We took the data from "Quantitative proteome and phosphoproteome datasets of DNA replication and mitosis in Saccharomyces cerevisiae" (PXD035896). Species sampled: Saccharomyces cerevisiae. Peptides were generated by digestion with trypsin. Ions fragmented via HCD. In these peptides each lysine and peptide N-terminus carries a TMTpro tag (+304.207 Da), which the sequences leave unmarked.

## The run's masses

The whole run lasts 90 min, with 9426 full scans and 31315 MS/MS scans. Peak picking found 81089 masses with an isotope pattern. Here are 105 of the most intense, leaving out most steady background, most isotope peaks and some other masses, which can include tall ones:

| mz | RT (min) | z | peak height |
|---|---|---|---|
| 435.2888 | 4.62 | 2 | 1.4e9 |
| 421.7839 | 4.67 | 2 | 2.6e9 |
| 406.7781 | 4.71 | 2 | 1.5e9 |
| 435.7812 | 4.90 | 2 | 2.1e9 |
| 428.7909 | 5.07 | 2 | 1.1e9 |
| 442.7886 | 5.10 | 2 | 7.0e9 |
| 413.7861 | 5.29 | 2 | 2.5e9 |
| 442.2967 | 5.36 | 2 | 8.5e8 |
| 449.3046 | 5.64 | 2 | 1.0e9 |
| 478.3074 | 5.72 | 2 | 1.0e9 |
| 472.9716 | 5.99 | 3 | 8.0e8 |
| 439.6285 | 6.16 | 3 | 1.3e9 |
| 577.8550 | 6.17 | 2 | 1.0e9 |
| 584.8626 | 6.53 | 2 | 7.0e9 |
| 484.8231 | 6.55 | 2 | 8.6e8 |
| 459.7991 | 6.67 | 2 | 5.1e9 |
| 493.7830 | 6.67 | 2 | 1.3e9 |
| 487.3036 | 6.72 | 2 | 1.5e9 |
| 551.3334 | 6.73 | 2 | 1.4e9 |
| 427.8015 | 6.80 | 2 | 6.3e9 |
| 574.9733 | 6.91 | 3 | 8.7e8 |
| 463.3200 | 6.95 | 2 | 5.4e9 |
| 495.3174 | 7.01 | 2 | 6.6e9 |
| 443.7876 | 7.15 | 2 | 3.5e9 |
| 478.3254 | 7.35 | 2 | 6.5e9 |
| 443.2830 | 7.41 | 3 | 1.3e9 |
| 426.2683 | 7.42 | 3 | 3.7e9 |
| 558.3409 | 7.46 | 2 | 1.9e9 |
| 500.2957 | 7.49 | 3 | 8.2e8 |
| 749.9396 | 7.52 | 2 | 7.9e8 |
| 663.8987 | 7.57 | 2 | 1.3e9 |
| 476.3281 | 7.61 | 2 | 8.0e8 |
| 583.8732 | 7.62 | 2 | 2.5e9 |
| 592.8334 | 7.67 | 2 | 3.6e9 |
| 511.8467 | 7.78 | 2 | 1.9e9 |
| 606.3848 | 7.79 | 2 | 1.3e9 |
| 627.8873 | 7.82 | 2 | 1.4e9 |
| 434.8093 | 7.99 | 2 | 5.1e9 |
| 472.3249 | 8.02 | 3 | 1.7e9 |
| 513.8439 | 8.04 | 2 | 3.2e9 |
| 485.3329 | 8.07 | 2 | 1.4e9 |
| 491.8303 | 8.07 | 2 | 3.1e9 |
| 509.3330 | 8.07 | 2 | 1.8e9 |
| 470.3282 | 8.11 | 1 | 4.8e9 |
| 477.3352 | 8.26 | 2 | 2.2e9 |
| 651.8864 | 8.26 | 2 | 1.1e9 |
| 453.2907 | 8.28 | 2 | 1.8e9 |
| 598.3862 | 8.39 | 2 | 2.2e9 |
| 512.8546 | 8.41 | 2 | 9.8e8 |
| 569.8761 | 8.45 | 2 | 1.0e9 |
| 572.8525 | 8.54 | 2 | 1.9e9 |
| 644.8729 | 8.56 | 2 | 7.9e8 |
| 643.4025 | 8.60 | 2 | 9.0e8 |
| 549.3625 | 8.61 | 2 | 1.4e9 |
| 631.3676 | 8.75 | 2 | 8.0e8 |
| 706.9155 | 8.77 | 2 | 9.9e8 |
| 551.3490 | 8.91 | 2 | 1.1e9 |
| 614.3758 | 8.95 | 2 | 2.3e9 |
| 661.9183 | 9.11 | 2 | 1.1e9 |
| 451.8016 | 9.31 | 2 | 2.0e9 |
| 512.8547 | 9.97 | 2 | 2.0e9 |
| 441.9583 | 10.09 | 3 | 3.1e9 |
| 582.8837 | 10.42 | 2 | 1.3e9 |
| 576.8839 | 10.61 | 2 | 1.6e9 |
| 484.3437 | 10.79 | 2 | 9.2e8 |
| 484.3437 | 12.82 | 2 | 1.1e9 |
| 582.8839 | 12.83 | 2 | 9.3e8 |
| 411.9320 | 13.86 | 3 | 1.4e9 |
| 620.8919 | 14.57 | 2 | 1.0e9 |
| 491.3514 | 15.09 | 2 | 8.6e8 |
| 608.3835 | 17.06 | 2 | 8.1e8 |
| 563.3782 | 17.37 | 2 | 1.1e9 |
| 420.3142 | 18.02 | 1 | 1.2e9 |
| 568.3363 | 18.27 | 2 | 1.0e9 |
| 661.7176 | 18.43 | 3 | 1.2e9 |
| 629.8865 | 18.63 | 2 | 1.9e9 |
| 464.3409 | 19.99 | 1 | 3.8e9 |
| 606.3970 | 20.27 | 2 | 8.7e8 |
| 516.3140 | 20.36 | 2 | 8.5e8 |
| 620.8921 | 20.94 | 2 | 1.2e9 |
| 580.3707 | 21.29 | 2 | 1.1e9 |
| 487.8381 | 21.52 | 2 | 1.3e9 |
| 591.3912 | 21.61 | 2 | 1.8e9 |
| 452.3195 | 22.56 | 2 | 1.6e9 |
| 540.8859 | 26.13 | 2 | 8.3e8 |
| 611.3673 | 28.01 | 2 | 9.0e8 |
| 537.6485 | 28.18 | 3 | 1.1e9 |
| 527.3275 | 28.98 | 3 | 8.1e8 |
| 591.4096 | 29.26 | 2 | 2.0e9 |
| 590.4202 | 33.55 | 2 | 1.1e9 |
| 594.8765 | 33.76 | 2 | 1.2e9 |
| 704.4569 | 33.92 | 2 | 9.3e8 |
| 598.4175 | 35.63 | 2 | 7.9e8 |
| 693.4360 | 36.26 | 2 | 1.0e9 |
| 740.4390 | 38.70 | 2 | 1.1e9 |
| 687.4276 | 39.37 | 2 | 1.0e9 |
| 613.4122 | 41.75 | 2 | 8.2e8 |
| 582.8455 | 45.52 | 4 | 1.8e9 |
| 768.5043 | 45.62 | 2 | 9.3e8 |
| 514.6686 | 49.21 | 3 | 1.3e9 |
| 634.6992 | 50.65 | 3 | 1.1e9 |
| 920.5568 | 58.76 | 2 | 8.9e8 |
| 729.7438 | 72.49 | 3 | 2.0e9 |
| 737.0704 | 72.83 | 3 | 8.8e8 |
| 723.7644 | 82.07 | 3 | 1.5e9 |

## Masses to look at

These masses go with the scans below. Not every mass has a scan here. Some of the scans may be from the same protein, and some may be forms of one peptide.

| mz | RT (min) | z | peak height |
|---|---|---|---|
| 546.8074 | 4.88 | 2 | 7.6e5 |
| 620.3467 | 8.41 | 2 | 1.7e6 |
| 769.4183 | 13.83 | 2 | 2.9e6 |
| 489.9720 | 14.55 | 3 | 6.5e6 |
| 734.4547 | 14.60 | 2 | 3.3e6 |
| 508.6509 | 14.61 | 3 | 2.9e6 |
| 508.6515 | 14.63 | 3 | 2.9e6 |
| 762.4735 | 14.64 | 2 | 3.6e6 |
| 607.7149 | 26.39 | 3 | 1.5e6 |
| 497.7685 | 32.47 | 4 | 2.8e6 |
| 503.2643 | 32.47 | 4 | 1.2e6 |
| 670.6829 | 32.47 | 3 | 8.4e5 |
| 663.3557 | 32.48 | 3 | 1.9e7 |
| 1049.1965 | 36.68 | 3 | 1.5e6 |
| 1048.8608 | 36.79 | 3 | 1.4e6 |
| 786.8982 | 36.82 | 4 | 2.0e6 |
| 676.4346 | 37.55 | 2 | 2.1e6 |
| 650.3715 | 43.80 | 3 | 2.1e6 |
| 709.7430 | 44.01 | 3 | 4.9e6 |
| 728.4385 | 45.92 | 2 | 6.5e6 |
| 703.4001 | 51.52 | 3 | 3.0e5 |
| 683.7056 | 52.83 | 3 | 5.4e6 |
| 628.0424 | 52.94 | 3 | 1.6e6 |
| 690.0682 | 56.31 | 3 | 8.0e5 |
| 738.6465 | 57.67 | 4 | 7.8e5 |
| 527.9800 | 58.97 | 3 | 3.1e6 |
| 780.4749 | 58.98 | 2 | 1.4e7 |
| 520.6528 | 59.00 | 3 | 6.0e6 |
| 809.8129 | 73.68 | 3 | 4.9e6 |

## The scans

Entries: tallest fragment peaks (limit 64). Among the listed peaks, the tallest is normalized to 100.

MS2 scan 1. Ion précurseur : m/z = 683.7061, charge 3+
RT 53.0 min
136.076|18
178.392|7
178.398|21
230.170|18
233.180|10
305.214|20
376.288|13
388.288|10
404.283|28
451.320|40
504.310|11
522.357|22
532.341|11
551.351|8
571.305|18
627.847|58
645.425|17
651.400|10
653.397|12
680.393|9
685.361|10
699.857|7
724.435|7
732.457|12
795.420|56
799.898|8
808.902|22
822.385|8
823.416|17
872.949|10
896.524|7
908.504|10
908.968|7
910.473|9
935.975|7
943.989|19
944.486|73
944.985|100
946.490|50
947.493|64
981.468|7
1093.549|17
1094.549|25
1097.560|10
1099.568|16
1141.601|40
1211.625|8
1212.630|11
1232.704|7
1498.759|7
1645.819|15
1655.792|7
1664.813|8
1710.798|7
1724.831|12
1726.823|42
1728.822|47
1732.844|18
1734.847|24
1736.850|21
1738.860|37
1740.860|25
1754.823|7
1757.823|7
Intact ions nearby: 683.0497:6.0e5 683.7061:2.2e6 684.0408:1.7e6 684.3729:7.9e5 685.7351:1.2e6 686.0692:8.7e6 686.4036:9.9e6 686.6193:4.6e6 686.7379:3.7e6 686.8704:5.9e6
Match: VFEDIPIEEAEK with a sodium ion in place of a proton (+21.982 Da); the site is not settled
Certainty: 90%
Annotated peaks: 305.214 tag ion | 376.288 a1 | 404.283 b1 | 451.320 y1 | 551.351 b2 | 571.305 y7^2 | 627.847 y8^2 | 651.400 y3 | 680.393 b3 | 685.361 y9^2 | 795.420 b4 | 823.416 y11^2 | 908.504 b5 | 1141.601 y7 | 1498.759 y10 | 1645.819 y11

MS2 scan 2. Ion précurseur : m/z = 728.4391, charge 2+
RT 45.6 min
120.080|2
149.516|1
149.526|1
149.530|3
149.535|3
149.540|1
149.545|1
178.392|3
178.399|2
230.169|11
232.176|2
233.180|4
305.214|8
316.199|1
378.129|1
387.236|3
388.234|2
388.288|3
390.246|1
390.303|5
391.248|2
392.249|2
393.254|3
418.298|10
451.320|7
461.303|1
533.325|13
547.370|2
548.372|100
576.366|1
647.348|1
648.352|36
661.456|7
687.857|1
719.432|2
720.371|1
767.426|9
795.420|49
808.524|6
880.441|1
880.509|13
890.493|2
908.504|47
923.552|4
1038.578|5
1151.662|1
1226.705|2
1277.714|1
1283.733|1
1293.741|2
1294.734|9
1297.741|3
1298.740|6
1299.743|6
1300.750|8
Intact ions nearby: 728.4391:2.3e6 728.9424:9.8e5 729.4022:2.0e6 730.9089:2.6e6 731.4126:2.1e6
Match: LDDFIPK
Certainty: 99%
Annotated peaks: 120.080 immonium F | 305.214 tag ion | 378.129 internal DDF | 390.303 a1 | 418.298 b1 | 451.320 y1 | 533.325 b2 | 548.372 y2 | 648.352 b3 | 661.456 y3 | 719.432 parent-18^2 | 767.426 a4 | 795.420 b4 | 808.524 y4 | 880.509 a5 | 890.493 b5-18 | 908.504 b5 | 923.552 y5 | 1038.578 y6

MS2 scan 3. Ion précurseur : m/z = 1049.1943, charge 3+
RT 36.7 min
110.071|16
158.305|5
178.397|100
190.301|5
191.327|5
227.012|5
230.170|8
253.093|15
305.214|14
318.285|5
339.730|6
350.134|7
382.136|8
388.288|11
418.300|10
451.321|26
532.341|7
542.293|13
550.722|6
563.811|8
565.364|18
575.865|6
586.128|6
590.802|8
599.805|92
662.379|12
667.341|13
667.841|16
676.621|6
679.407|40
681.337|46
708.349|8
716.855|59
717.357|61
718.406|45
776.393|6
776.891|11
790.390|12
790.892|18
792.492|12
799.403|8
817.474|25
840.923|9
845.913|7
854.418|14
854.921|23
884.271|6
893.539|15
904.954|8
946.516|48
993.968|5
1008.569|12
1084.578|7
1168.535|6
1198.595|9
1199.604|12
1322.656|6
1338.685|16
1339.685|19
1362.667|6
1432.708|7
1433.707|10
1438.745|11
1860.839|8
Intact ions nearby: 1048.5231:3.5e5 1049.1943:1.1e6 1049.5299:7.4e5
Match: LNADVEHDYAFQVSNEDTINNK picked at isotope +1
Certainty: 90%
Other candidates: LNADVEHDYAFQVSN(deam)EDTINNK - 10%
Annotated peaks, taking the likeliest candidate: 110.071 immonium H | 253.093 internal HD | 305.214 tag ion | 350.134 internal DYA | 382.136 internal EHD | 418.300 b1 | 451.321 y1 | 532.341 b2 | 542.293 b7^2 | 565.364 y2 | 590.802 b8-18^2 | 599.805 b8^2 | 662.379 y3-17 | 679.407 y3 | 681.337 b9^2 | 708.349 b10-17^2 | 716.855 b10^2 | 717.357 b10^2 13C | 718.406 b4 | 790.390 b11^2 | 790.892 b11^2 13C | 792.492 y4 | 817.474 b5 | 845.913 b12-17^2 | 854.418 b12^2 | 854.921 b12^2 13C | 893.539 y5 | 946.516 b6 | 1008.569 y6 | 1168.535 b18-17^2 | 1198.595 b8 | 1199.604 b8 13C | 1338.685 y9 | 1339.685 y9 13C | 1432.708 b10 | 1433.707 b10 13C

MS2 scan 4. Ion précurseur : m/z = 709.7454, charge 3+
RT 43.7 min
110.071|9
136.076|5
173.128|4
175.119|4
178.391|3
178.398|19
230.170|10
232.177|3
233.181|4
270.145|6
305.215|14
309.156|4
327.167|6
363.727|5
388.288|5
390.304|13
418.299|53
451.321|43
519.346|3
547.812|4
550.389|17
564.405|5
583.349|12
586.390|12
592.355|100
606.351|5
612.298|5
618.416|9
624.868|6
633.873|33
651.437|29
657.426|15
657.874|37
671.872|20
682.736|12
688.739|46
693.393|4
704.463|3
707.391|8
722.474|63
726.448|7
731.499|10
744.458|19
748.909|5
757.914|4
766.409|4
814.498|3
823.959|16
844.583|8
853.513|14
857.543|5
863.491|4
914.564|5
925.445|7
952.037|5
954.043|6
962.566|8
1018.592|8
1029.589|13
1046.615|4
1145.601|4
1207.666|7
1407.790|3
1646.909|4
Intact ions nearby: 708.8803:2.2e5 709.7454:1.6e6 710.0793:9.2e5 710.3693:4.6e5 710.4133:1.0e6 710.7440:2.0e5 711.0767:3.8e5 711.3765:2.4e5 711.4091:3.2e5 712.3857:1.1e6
Match: TLVILHSDESYLK picked at isotope +1
Certainty: 85%
Annotated peaks: 110.071 immonium H | 136.076 immonium Y | 305.215 tag ion | 451.321 y1 | 519.346 b2 | 564.405 y2 | 583.349 b8-18^2 | 592.355 b8^2 | 618.416 b3 | 731.499 b4 | 814.498 y4 | 844.583 b5 | 1145.601 y7

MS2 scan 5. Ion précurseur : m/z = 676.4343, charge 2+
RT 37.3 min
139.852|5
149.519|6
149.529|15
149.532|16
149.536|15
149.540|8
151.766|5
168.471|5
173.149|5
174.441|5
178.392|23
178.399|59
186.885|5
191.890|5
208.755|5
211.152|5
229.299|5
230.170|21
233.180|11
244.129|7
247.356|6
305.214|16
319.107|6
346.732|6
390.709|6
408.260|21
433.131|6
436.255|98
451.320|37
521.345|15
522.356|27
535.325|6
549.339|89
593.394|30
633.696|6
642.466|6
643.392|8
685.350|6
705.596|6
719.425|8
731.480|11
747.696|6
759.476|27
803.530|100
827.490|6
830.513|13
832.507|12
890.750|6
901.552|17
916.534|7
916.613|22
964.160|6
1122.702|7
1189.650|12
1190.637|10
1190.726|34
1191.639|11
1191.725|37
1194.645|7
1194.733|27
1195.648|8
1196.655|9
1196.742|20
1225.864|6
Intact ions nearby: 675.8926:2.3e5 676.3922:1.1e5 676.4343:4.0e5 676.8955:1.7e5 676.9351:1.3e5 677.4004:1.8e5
Match: MLPIAAK
Certainty: 95%
Annotated peaks: 305.214 tag ion | 408.260 a1 | 436.255 b1 | 451.320 y1 | 521.345 a2 | 522.356 y2 | 549.339 b2 | 593.394 y3 | 731.480 a4 | 759.476 b4 | 803.530 y5 | 830.513 b5 | 901.552 b6 | 916.613 y6

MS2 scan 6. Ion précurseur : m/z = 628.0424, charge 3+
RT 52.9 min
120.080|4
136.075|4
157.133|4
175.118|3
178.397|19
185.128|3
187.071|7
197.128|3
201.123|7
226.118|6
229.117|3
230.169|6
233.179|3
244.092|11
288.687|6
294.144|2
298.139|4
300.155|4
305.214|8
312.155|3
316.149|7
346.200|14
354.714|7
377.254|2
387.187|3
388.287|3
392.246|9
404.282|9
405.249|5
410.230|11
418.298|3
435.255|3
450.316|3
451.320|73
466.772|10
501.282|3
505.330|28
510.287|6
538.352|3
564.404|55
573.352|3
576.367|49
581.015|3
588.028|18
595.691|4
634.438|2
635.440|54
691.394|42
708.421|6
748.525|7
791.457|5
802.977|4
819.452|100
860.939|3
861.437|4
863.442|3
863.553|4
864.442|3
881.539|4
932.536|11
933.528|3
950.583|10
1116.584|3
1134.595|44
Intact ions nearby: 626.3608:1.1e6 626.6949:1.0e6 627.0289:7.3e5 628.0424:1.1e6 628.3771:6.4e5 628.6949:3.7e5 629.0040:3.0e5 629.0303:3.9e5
Match: SLADQISDIAIK
Certainty: 99%
Annotated peaks: 157.133 internal LA-28 | 185.128 internal LA | 187.071 internal AD | 201.123 internal IS | 229.117 internal DI | 244.092 internal DQ | 298.139 internal ISD-18 | 300.155 internal LAD | 305.214 tag ion | 316.149 internal ISD | 387.187 internal SDIA | 392.246 b1 | 451.320 y1 | 505.330 b2 | 564.404 y2 | 576.367 b3 | 635.440 y3 | 691.394 b4 | 748.525 y4 | 791.457 a5 | 819.452 b5 | 863.553 y5 | 932.536 b6 | 950.583 y6 | 1116.584 b8-18 | 1134.595 b8

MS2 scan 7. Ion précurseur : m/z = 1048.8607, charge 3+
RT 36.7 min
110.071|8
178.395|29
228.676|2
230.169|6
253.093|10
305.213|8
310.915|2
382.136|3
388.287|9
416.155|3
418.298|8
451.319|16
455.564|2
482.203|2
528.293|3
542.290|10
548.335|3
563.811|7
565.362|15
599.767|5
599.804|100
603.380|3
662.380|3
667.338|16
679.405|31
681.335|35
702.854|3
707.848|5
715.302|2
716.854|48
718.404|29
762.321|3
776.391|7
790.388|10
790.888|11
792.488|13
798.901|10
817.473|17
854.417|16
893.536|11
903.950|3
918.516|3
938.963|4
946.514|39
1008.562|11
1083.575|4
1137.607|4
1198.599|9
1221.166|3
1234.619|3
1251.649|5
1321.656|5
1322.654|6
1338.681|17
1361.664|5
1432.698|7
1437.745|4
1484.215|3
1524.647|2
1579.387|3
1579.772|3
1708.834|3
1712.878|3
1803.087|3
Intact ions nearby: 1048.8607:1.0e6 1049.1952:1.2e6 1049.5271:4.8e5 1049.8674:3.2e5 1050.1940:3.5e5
Match: LNADVEHDYAFQVSNEDTINNK
Certainty: 99%
Annotated peaks: 110.071 immonium H | 253.093 internal HD | 305.213 tag ion | 382.136 internal EHD | 416.155 internal HDY | 418.298 b1 | 451.319 y1 | 542.290 b7^2 | 548.335 y2-17 | 565.362 y2 | 599.804 b8^2 | 603.380 b3 | 662.380 y3-17 | 679.405 y3 | 681.335 b9^2 | 707.848 b10-18^2 | 716.854 b10^2 | 718.404 b4 | 790.388 b11^2 | 790.888 b11^2 13C | 792.488 y4 | 817.473 b5 | 854.417 b12^2 | 893.536 y5 | 903.950 b13^2 | 918.516 a6 | 946.514 b6 | 1008.562 y6 | 1083.575 b7 | 1137.607 y7 | 1198.599 b8 | 1234.619 y8-17 | 1251.649 y8 | 1321.656 y9-17 | 1322.654 y9-17 13C | 1338.681 y9 | 1361.664 b9 | 1432.698 b10 | 1437.745 y10 | 1579.772 b11 | 1712.878 y12

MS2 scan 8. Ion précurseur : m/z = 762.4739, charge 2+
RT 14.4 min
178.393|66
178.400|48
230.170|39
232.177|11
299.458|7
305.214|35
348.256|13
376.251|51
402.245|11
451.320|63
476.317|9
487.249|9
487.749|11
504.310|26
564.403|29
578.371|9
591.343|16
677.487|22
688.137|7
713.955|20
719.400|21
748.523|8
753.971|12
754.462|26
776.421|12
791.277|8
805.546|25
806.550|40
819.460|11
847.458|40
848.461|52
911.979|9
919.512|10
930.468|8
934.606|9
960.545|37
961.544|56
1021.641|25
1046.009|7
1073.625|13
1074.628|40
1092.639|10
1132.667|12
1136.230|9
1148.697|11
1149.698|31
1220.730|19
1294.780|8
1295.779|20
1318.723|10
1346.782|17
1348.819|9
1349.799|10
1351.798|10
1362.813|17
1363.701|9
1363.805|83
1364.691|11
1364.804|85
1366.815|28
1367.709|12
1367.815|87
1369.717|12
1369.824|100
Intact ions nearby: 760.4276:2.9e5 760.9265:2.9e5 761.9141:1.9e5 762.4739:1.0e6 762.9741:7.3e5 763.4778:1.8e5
Match: AQSQGALLK
Certainty: 99%
Annotated peaks: 305.214 tag ion | 348.256 a1 | 376.251 b1 | 451.320 y1 | 476.317 a2 | 504.310 b2 | 564.403 y2 | 591.343 b3 | 677.487 y3 | 719.400 b4 | 748.523 y4 | 776.421 b5 | 805.546 y5 | 819.460 a6 | 847.458 b6 | 960.545 b7 | 1073.625 b8 | 1148.697 y8

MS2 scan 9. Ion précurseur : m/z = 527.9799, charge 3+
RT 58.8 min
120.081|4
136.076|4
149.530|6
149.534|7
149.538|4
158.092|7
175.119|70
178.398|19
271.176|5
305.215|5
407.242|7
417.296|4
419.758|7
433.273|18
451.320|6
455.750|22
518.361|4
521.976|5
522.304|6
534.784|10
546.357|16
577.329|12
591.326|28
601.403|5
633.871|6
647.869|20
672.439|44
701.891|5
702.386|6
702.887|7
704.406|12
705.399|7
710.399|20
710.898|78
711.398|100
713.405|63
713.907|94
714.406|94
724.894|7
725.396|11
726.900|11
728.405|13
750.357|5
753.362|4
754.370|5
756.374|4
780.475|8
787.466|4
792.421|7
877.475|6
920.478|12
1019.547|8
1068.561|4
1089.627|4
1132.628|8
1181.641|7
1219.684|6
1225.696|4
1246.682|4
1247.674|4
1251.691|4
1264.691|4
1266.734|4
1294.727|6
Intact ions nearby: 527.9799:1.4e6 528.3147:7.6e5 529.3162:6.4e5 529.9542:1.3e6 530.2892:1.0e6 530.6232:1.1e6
Match: QLVQDASLLLR and a sodium ion in place of a proton (+21.982 Da), position not fixed by the fragments
Certainty: 90%
Annotated peaks: 158.092 y1-17 | 175.119 y1 | 271.176 y2-17 | 305.215 tag ion | 433.273 b1 | 518.361 a2 | 521.976 parent-18^3 | 522.304 parent-17^3 | 546.357 b2 | 601.403 y5 | 672.439 y6 | 792.421 y7-17 | 920.478 y8-17 | 1019.547 y9-17 | 1068.561 b7 | 1132.628 y10-17 | 1181.641 b8 | 1266.734 a9 | 1294.727 b9

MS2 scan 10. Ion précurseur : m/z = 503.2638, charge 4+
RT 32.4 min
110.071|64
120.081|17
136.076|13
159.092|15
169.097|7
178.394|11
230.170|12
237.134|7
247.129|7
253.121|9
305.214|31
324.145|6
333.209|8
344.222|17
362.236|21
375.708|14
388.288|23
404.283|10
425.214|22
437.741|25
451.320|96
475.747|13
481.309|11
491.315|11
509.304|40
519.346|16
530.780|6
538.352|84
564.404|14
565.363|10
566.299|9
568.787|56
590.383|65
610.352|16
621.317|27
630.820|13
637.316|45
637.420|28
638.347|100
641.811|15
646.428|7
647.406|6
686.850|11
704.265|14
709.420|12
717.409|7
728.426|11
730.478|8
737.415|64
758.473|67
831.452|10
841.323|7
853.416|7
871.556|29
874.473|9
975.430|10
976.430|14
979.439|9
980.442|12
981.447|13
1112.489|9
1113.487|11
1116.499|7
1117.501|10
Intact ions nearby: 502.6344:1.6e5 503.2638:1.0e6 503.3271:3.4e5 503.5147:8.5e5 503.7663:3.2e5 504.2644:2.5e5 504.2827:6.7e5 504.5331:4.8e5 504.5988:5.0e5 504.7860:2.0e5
Match: GFEVHWAEYNK with a sodium ion in place of a proton (+21.982 Da); the site is not settled
Certainty: 90%
Annotated peaks: 110.071 immonium H | 120.081 immonium F | 136.076 immonium Y | 159.092 immonium W | 237.134 internal VH | 305.214 tag ion | 324.145 internal HW | 362.236 b1 | 425.214 y7^3 | 437.741 b5^2 | 451.320 y1 | 475.747 y5^2 | 481.309 a2 | 509.304 b2 | 530.780 b6^2 | 565.363 y2 | 566.299 b7^2 | 568.787 y6^2 | 610.352 a3 | 637.316 y7^2 | 638.347 b3 | 641.811 b8^2 | 686.850 y8^2 | 709.420 a4 | 728.426 y3 | 737.415 b4 | 874.473 b5

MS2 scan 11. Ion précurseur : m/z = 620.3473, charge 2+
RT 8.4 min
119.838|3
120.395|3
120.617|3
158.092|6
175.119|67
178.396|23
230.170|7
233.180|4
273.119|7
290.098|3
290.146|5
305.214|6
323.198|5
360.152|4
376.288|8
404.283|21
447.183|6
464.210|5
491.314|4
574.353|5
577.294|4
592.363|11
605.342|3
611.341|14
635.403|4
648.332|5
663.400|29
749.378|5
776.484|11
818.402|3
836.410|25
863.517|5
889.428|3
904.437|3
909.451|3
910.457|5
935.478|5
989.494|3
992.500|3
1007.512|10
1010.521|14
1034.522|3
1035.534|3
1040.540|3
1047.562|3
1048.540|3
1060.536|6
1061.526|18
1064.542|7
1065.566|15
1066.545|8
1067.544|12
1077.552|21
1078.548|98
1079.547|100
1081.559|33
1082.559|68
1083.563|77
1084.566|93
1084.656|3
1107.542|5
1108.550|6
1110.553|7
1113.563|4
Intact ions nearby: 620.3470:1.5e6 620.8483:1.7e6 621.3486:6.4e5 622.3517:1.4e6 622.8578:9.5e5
Match: VSTALSSDR
Certainty: 99%
Annotated peaks: 158.092 y1-17 | 175.119 y1 | 273.119 y2-17 | 290.098 internal SSD | 290.146 y2 | 305.214 tag ion | 360.152 y3-17 | 376.288 a1 | 404.283 b1 | 447.183 y4-17 | 464.210 y4 | 491.314 b2 | 574.353 b3-18 | 577.294 y5 | 592.363 b3 | 611.341 parent-18^2 | 635.403 a4 | 648.332 y6 | 663.400 b4 | 749.378 y7 | 776.484 b5 | 818.402 y8-18 | 836.410 y8 | 863.517 b6 | 1047.562 b8-18 | 1065.566 b8

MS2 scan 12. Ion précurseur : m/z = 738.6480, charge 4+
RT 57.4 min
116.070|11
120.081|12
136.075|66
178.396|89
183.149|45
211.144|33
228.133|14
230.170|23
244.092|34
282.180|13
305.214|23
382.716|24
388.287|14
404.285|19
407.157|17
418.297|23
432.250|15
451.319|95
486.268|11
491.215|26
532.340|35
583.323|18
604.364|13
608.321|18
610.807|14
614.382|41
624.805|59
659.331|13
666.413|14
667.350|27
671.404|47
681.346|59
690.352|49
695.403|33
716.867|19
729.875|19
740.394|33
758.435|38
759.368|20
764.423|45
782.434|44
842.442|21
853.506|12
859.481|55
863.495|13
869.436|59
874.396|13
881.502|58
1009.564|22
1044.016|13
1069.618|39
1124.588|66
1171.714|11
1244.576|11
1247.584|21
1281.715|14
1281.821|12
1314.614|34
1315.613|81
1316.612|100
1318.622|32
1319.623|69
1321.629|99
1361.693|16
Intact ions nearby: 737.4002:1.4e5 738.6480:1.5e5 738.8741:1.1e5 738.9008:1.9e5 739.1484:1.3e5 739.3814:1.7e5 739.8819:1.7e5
Match: LNYSVQDPIANYEAPITSGYK
Certainty: 99%
Annotated peaks: 136.075 immonium Y | 282.180 internal PIA | 305.214 tag ion | 407.157 internal NYE | 418.297 b1 | 451.319 y1 | 532.340 b2 | 614.382 y2 | 671.404 y3 | 695.403 b3 | 758.435 y4 | 764.423 b4-18 | 782.434 b4 | 853.506 a5 | 859.481 y5 | 863.495 b5-18 | 881.502 b5 | 1009.564 b6 | 1069.618 y7 | 1124.588 b7

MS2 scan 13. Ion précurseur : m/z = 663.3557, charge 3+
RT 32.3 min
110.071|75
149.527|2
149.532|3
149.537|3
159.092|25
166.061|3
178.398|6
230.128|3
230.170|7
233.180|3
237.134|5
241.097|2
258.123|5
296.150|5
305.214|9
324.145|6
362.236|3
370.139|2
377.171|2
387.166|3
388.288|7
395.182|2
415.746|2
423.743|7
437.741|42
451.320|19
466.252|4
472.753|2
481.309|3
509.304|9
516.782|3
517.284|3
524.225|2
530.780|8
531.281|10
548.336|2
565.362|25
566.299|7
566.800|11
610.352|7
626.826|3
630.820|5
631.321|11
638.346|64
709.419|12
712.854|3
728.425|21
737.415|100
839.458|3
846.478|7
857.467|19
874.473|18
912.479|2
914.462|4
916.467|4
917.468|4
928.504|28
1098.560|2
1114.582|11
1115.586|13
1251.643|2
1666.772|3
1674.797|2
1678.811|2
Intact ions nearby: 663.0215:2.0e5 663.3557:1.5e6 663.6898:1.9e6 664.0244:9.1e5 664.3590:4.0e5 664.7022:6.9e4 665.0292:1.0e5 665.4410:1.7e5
Relative to scan 10, the neutral mass is about 21.98 Da lighter. Recurring here: that scan's b4, b5, b5^2, b6^2, b7^2, y1, y2 and y3. Shifted by that mass, divided by the ion's charge: scan 10's b8^2 to 630.820.
Match: GFEVHWAEYNK
Certainty: 99%
Annotated peaks: 110.071 immonium H | 159.092 immonium W | 230.128 internal WA-28 | 237.134 internal VH | 258.123 internal WA | 296.150 internal HW-28 | 305.214 tag ion | 324.145 internal HW | 362.236 b1 | 387.166 internal WAE | 395.182 internal HWA | 437.741 b5^2 | 451.320 y1 | 481.309 a2 | 509.304 b2 | 524.225 internal HWAE | 530.780 b6^2 | 531.281 b6^2 13C | 548.336 y2-17 | 565.362 y2 | 566.299 b7^2 | 610.352 a3 | 630.820 b8^2 | 638.346 b3 | 709.419 a4 | 728.425 y3 | 737.415 b4 | 839.458 y4-18 | 846.478 a5 | 857.467 y4 | 874.473 b5 | 928.504 y5 | 1114.582 y6 | 1115.586 y6 13C | 1251.643 y7

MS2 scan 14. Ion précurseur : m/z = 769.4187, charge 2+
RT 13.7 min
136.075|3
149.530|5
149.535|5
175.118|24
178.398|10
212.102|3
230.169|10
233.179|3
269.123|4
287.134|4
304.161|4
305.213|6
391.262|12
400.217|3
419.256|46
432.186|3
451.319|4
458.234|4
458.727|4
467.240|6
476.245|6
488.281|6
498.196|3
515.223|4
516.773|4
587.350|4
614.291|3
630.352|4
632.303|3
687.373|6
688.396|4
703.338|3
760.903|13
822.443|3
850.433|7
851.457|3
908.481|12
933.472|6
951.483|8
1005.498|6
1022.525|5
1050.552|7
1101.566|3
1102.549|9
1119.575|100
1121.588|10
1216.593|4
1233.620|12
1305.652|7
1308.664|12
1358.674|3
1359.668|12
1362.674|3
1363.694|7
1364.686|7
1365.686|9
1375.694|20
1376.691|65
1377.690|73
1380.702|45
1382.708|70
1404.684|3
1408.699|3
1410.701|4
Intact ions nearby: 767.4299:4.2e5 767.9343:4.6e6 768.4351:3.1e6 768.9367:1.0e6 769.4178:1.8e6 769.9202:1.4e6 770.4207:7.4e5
Match: NPNGYTVALER
Certainty: 99%
Annotated peaks: 136.075 immonium Y | 175.118 y1 | 212.102 internal PN | 269.123 internal PNG | 287.134 y2-17 | 304.161 y2 | 305.213 tag ion | 391.262 a1 | 400.217 y3-17 | 419.256 b1 | 432.186 internal PNGY | 488.281 y4 | 587.350 y5 | 630.352 b3 | 632.303 internal PNGYTV | 687.373 b4 | 688.396 y6 | 760.903 parent-17^2 | 822.443 a5 | 850.433 b5 | 851.457 y7 | 908.481 y8 | 933.472 b6-18 | 951.483 b6 | 1005.498 y9-17 | 1022.525 y9 | 1050.552 b7 | 1101.566 y10-18 | 1102.549 y10-17 | 1119.575 y10 | 1121.588 b8

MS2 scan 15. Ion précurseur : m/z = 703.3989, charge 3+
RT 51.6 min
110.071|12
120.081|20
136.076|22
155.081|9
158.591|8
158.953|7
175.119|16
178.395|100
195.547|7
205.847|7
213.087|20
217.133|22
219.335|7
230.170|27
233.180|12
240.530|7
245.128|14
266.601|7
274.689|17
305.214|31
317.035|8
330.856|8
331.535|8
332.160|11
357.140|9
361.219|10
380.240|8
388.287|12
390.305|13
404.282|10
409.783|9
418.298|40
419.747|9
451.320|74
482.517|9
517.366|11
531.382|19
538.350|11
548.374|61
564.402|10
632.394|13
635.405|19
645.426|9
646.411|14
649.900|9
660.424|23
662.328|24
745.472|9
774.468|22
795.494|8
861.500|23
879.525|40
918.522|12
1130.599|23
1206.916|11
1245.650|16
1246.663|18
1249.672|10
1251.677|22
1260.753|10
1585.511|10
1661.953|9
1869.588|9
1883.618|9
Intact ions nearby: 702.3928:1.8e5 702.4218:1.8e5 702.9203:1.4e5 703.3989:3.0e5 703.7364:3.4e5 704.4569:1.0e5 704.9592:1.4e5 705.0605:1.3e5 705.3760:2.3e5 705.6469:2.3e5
Match: LLENSGPDVPFSPK
Certainty: 99%
Annotated peaks: 120.081 immonium F | 274.689 y2^2 | 305.214 tag ion | 332.160 internal PFS | 357.140 internal SGPD | 390.305 a1 | 418.298 b1 | 451.320 y1 | 531.382 b2 | 548.374 y2 | 635.405 y3 | 660.424 b3 | 774.468 b4 | 861.500 b5 | 879.525 y5 | 918.522 b6 | 1130.599 b8

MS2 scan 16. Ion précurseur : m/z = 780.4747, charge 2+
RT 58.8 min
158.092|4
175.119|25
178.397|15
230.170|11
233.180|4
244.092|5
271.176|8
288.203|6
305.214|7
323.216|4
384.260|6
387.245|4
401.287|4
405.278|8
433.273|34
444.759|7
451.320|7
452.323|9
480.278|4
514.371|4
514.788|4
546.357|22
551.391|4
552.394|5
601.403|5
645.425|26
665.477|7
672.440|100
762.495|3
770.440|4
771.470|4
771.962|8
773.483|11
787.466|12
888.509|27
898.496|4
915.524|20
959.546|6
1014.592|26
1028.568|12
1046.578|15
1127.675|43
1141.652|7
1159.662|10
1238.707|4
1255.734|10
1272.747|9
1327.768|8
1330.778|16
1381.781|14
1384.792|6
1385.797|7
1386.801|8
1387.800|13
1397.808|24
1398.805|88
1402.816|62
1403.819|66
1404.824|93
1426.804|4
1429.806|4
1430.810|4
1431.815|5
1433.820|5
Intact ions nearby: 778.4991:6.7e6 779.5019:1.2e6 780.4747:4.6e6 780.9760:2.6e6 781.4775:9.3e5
Against scan 9, this peptide measures about 21.98 Da lighter. The peaks in common include scan 9's b1, b2, y1, y5 and y6. Shifted by that mass: that scan's b7 to 1046.578, b8 to 1159.662, b9 to 1272.747.
Match: QLVQDASLLLR
Certainty: 99%
Annotated peaks: 158.092 y1-17 | 175.119 y1 | 244.092 internal QD | 271.176 y2-17 | 288.203 y2 | 305.214 tag ion | 384.260 y3-17 | 401.287 y3 | 405.278 a1 | 433.273 b1 | 514.371 y4 | 546.357 b2 | 601.403 y5 | 645.425 b3 | 672.440 y6 | 770.440 y7-17 | 771.470 parent-18^2 | 771.962 parent-17^2 | 773.483 b4 | 787.466 y7 | 888.509 b5 | 898.496 y8-17 | 915.524 y8 | 959.546 b6 | 1014.592 y9 | 1028.568 b7-18 | 1046.578 b7 | 1127.675 y10 | 1141.652 b8-18 | 1159.662 b8 | 1272.747 b9

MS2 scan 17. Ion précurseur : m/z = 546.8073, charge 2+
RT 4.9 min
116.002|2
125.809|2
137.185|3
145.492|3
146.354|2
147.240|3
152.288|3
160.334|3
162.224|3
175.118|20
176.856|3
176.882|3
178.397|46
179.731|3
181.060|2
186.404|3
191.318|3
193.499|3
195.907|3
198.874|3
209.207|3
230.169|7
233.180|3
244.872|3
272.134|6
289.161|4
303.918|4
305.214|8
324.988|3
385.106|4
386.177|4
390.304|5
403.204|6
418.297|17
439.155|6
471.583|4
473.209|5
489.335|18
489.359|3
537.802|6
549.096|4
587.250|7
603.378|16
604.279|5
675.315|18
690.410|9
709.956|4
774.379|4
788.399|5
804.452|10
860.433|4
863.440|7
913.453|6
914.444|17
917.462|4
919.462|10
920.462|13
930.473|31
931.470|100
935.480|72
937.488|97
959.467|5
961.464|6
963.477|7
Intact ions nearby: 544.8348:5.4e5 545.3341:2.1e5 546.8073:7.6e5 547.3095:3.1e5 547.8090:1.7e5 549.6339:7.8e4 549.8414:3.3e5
Match: LANSNNR
Certainty: 99%
Annotated peaks: 175.118 y1 | 272.134 y2-17 | 289.161 y2 | 305.214 tag ion | 386.177 y3-17 | 390.304 a1 | 403.204 y3 | 418.297 b1 | 473.209 y4-17 | 489.335 b2 | 537.802 parent-18^2 | 587.250 y5-17 | 603.378 b3 | 604.279 y5 | 675.315 y6 | 690.410 b4 | 804.452 b5

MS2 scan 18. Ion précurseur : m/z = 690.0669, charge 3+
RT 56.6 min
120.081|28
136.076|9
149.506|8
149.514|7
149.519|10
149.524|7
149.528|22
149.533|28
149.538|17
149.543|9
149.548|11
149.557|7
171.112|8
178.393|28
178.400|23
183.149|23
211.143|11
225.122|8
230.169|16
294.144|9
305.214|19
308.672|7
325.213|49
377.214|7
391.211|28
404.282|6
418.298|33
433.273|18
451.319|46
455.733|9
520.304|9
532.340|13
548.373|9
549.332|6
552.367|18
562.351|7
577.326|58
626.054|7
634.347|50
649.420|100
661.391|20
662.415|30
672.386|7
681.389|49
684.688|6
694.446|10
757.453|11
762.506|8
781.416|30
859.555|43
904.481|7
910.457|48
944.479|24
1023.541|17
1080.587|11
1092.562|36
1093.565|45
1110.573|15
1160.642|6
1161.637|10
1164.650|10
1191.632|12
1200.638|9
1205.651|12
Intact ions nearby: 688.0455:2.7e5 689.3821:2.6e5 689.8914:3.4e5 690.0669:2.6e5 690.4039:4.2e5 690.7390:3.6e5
Match: QSNFELSVPLPTK
Certainty: 99%
Annotated peaks: 120.081 immonium F | 183.149 internal PL-28 | 211.143 internal PL | 305.214 tag ion | 325.213 y3^2 | 433.273 b1 | 451.319 y1 | 520.304 b2 | 552.367 y2 | 634.347 b3 | 649.420 y3 | 762.506 y4 | 781.416 b4 | 859.555 y5 | 910.457 b5 | 1023.541 b6 | 1092.562 b7-18 | 1093.565 b7-18 13C | 1110.573 b7 | 1191.632 b8-18

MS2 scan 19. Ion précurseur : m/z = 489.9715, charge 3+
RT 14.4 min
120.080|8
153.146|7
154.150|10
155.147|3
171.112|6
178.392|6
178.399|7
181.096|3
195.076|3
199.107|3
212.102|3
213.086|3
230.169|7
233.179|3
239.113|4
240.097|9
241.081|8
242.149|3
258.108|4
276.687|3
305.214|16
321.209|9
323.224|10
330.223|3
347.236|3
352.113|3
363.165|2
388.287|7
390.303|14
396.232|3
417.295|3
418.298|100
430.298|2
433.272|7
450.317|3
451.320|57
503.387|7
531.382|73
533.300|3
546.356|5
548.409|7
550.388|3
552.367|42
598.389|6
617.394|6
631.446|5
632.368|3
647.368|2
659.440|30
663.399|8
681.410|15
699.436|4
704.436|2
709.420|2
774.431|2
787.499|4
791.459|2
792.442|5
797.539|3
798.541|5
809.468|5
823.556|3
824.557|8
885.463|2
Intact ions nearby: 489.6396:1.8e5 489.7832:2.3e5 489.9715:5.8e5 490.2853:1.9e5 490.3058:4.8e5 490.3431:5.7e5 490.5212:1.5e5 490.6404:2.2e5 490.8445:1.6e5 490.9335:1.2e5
Match: LIQQETK
Certainty: 99%
Annotated peaks: 240.097 internal QE-18 | 242.149 internal IQ | 258.108 internal QE | 276.687 y2^2 | 305.214 tag ion | 390.303 a1 | 396.232 y4-18^2 | 418.298 b1 | 451.320 y1 | 503.387 a2 | 531.382 b2 | 552.367 y2 | 631.446 a3 | 659.440 b3 | 663.399 y3-18 | 681.410 y3 | 787.499 b4 | 791.459 y4-18 | 792.442 y4-17 | 809.468 y4

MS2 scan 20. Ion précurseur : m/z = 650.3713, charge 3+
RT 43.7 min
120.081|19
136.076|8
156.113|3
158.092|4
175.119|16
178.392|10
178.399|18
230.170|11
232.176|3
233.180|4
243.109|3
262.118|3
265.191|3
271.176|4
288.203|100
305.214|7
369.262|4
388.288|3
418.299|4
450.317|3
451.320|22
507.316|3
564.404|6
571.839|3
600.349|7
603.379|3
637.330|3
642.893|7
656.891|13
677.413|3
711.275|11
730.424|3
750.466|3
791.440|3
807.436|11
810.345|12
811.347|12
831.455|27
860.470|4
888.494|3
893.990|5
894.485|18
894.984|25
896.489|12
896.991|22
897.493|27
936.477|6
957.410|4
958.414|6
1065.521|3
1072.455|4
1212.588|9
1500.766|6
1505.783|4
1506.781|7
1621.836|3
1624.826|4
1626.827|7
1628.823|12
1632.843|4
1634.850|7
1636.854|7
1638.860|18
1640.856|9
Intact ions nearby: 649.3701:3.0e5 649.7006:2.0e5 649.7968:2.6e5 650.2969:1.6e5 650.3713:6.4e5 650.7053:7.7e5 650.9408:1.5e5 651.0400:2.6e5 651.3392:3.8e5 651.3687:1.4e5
Match: KFEEGIFSDLR
Certainty: 99%
Annotated peaks: 120.081 immonium F | 158.092 y1-17 | 175.119 y1 | 271.176 y2-17 | 288.203 y2 | 305.214 tag ion | 369.262 b1^2 | 507.316 b3^2 | 571.839 b4^2 | 600.349 b5^2 | 637.330 y5 | 656.891 b6^2 | 730.424 b7^2 | 807.436 y7 | 831.455 b9^2 | 936.477 y8 | 1065.521 y9 | 1212.588 y10

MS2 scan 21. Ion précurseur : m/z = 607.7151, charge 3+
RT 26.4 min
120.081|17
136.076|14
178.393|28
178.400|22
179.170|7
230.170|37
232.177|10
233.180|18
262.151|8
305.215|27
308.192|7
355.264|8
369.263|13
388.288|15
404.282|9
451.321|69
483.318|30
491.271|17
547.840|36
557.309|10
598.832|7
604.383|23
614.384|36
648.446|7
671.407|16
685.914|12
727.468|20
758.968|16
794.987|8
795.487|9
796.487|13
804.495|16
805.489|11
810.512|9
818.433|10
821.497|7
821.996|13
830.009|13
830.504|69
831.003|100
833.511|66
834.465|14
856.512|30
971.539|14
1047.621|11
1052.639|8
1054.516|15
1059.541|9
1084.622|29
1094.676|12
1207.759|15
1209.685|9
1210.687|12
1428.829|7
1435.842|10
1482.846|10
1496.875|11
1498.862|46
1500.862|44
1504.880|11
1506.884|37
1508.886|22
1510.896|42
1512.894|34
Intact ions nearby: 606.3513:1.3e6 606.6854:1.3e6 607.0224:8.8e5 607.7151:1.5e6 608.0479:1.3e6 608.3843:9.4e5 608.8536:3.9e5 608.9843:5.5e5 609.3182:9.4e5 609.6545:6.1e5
Match: KLDELYK
Certainty: 99%
Annotated peaks: 136.076 immonium Y | 305.215 tag ion | 369.263 b1^2 | 451.321 y1 | 483.318 b3^2 | 547.840 b4^2 | 604.383 b5^2 | 614.384 y2 | 685.914 b6^2 | 727.468 y3 | 856.512 y4 | 971.539 y5 | 1084.622 y6 | 1094.676 b4 | 1207.759 b5

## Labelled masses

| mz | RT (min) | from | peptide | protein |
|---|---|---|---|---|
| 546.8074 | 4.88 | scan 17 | LANSNNR | PRP45 |
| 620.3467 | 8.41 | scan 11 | VSTALSSDR | PRP45 |
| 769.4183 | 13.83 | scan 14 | NPNGYTVALER | PRP45 |
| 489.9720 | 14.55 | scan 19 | LIQQETK | BFR2 |
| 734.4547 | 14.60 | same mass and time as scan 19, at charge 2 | LIQQETK | BFR2 |
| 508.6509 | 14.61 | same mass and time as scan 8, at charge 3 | AQSQGALLK | PFK1 |
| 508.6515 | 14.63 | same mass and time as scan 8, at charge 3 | AQSQGALLK | PFK1 |
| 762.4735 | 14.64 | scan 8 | AQSQGALLK | PFK1 |
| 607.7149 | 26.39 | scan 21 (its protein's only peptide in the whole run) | KLDELYK | CDC37 (rests on one peptide) |
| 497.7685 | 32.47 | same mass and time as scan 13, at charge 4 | GFEVHWAEYNK | PFK1 |
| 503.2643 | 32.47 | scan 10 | GFEVHWAEYNK with a sodium ion in place of a proton (+21.982 Da); the site is not settled | PFK1 |
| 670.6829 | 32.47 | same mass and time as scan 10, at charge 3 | GFEVHWAEYNK with a sodium ion in place of a proton (+21.982 Da); the site is not settled | PFK1 |
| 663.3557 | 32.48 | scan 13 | GFEVHWAEYNK | PFK1 |
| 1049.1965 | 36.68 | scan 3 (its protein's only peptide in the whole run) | LNADVEHDYAFQVSNEDTINNK picked at isotope +1 | GSF2 (rests on one peptide) |
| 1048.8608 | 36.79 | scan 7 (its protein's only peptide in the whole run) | LNADVEHDYAFQVSNEDTINNK | GSF2 (rests on one peptide) |
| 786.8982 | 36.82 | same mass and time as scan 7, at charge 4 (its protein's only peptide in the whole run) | LNADVEHDYAFQVSNEDTINNK | GSF2 (rests on one peptide) |
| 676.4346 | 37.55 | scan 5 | MLPIAAK | SUP35 |
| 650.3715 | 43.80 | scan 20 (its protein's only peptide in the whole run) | KFEEGIFSDLR | STE12 (rests on one peptide) |
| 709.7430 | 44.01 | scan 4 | TLVILHSDESYLK picked at isotope +1 | ILS1 |
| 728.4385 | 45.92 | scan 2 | LDDFIPK | PRP45 |
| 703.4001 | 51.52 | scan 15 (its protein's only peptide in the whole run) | LLENSGPDVPFSPK | RAX1 (rests on one peptide) |
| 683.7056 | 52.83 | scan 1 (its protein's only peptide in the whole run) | VFEDIPIEEAEK + a sodium ion in place of a proton (+21.982 Da) (site open) | CDC37 (rests on one peptide) |
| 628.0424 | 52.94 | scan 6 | SLADQISDIAIK | BFR2 |
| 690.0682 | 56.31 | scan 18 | QSNFELSVPLPTK | PRP45 |
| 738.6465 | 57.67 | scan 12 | LNYSVQDPIANYEAPITSGYK | BFR2 |
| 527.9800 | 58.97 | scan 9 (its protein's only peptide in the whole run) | QLVQDASLLLR, carrying a sodium ion in place of a proton (+21.982 Da) at an undetermined site | IMG1 (rests on one peptide) |
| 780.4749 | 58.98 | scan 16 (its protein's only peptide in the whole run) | QLVQDASLLLR | IMG1 (rests on one peptide) |
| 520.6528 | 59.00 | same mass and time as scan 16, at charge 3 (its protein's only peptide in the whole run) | QLVQDASLLLR | IMG1 (rests on one peptide) |
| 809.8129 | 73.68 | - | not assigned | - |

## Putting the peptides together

- Scans 1 and 21: 2 peptides of Hsp90 co-chaperone Cdc37 (CDC37, P06101). These scans cover residues 159-165 and 430-441 of its 506 residues.
- Scans 2, 11, 14, 17 and 18: 5 peptides of Pre-mRNA-processing protein 45 (PRP45, P28004). These scans cover residues 16-24, 40-46, 48-60, 82-88 and 174-184 of its 379 residues.
- Scans 6, 12 and 19: 3 peptides of Protein BFR2 (BFR2, Q06631). These scans cover residues 4-15, 153-159 and 464-484 of its 534 residues.
- Scans 8, 10 and 13: 2 peptides of ATP-dependent 6-phosphofructokinase subunit alpha (PFK1, P16861). These scans cover residues 90-98 and 954-964 of its 987 residues.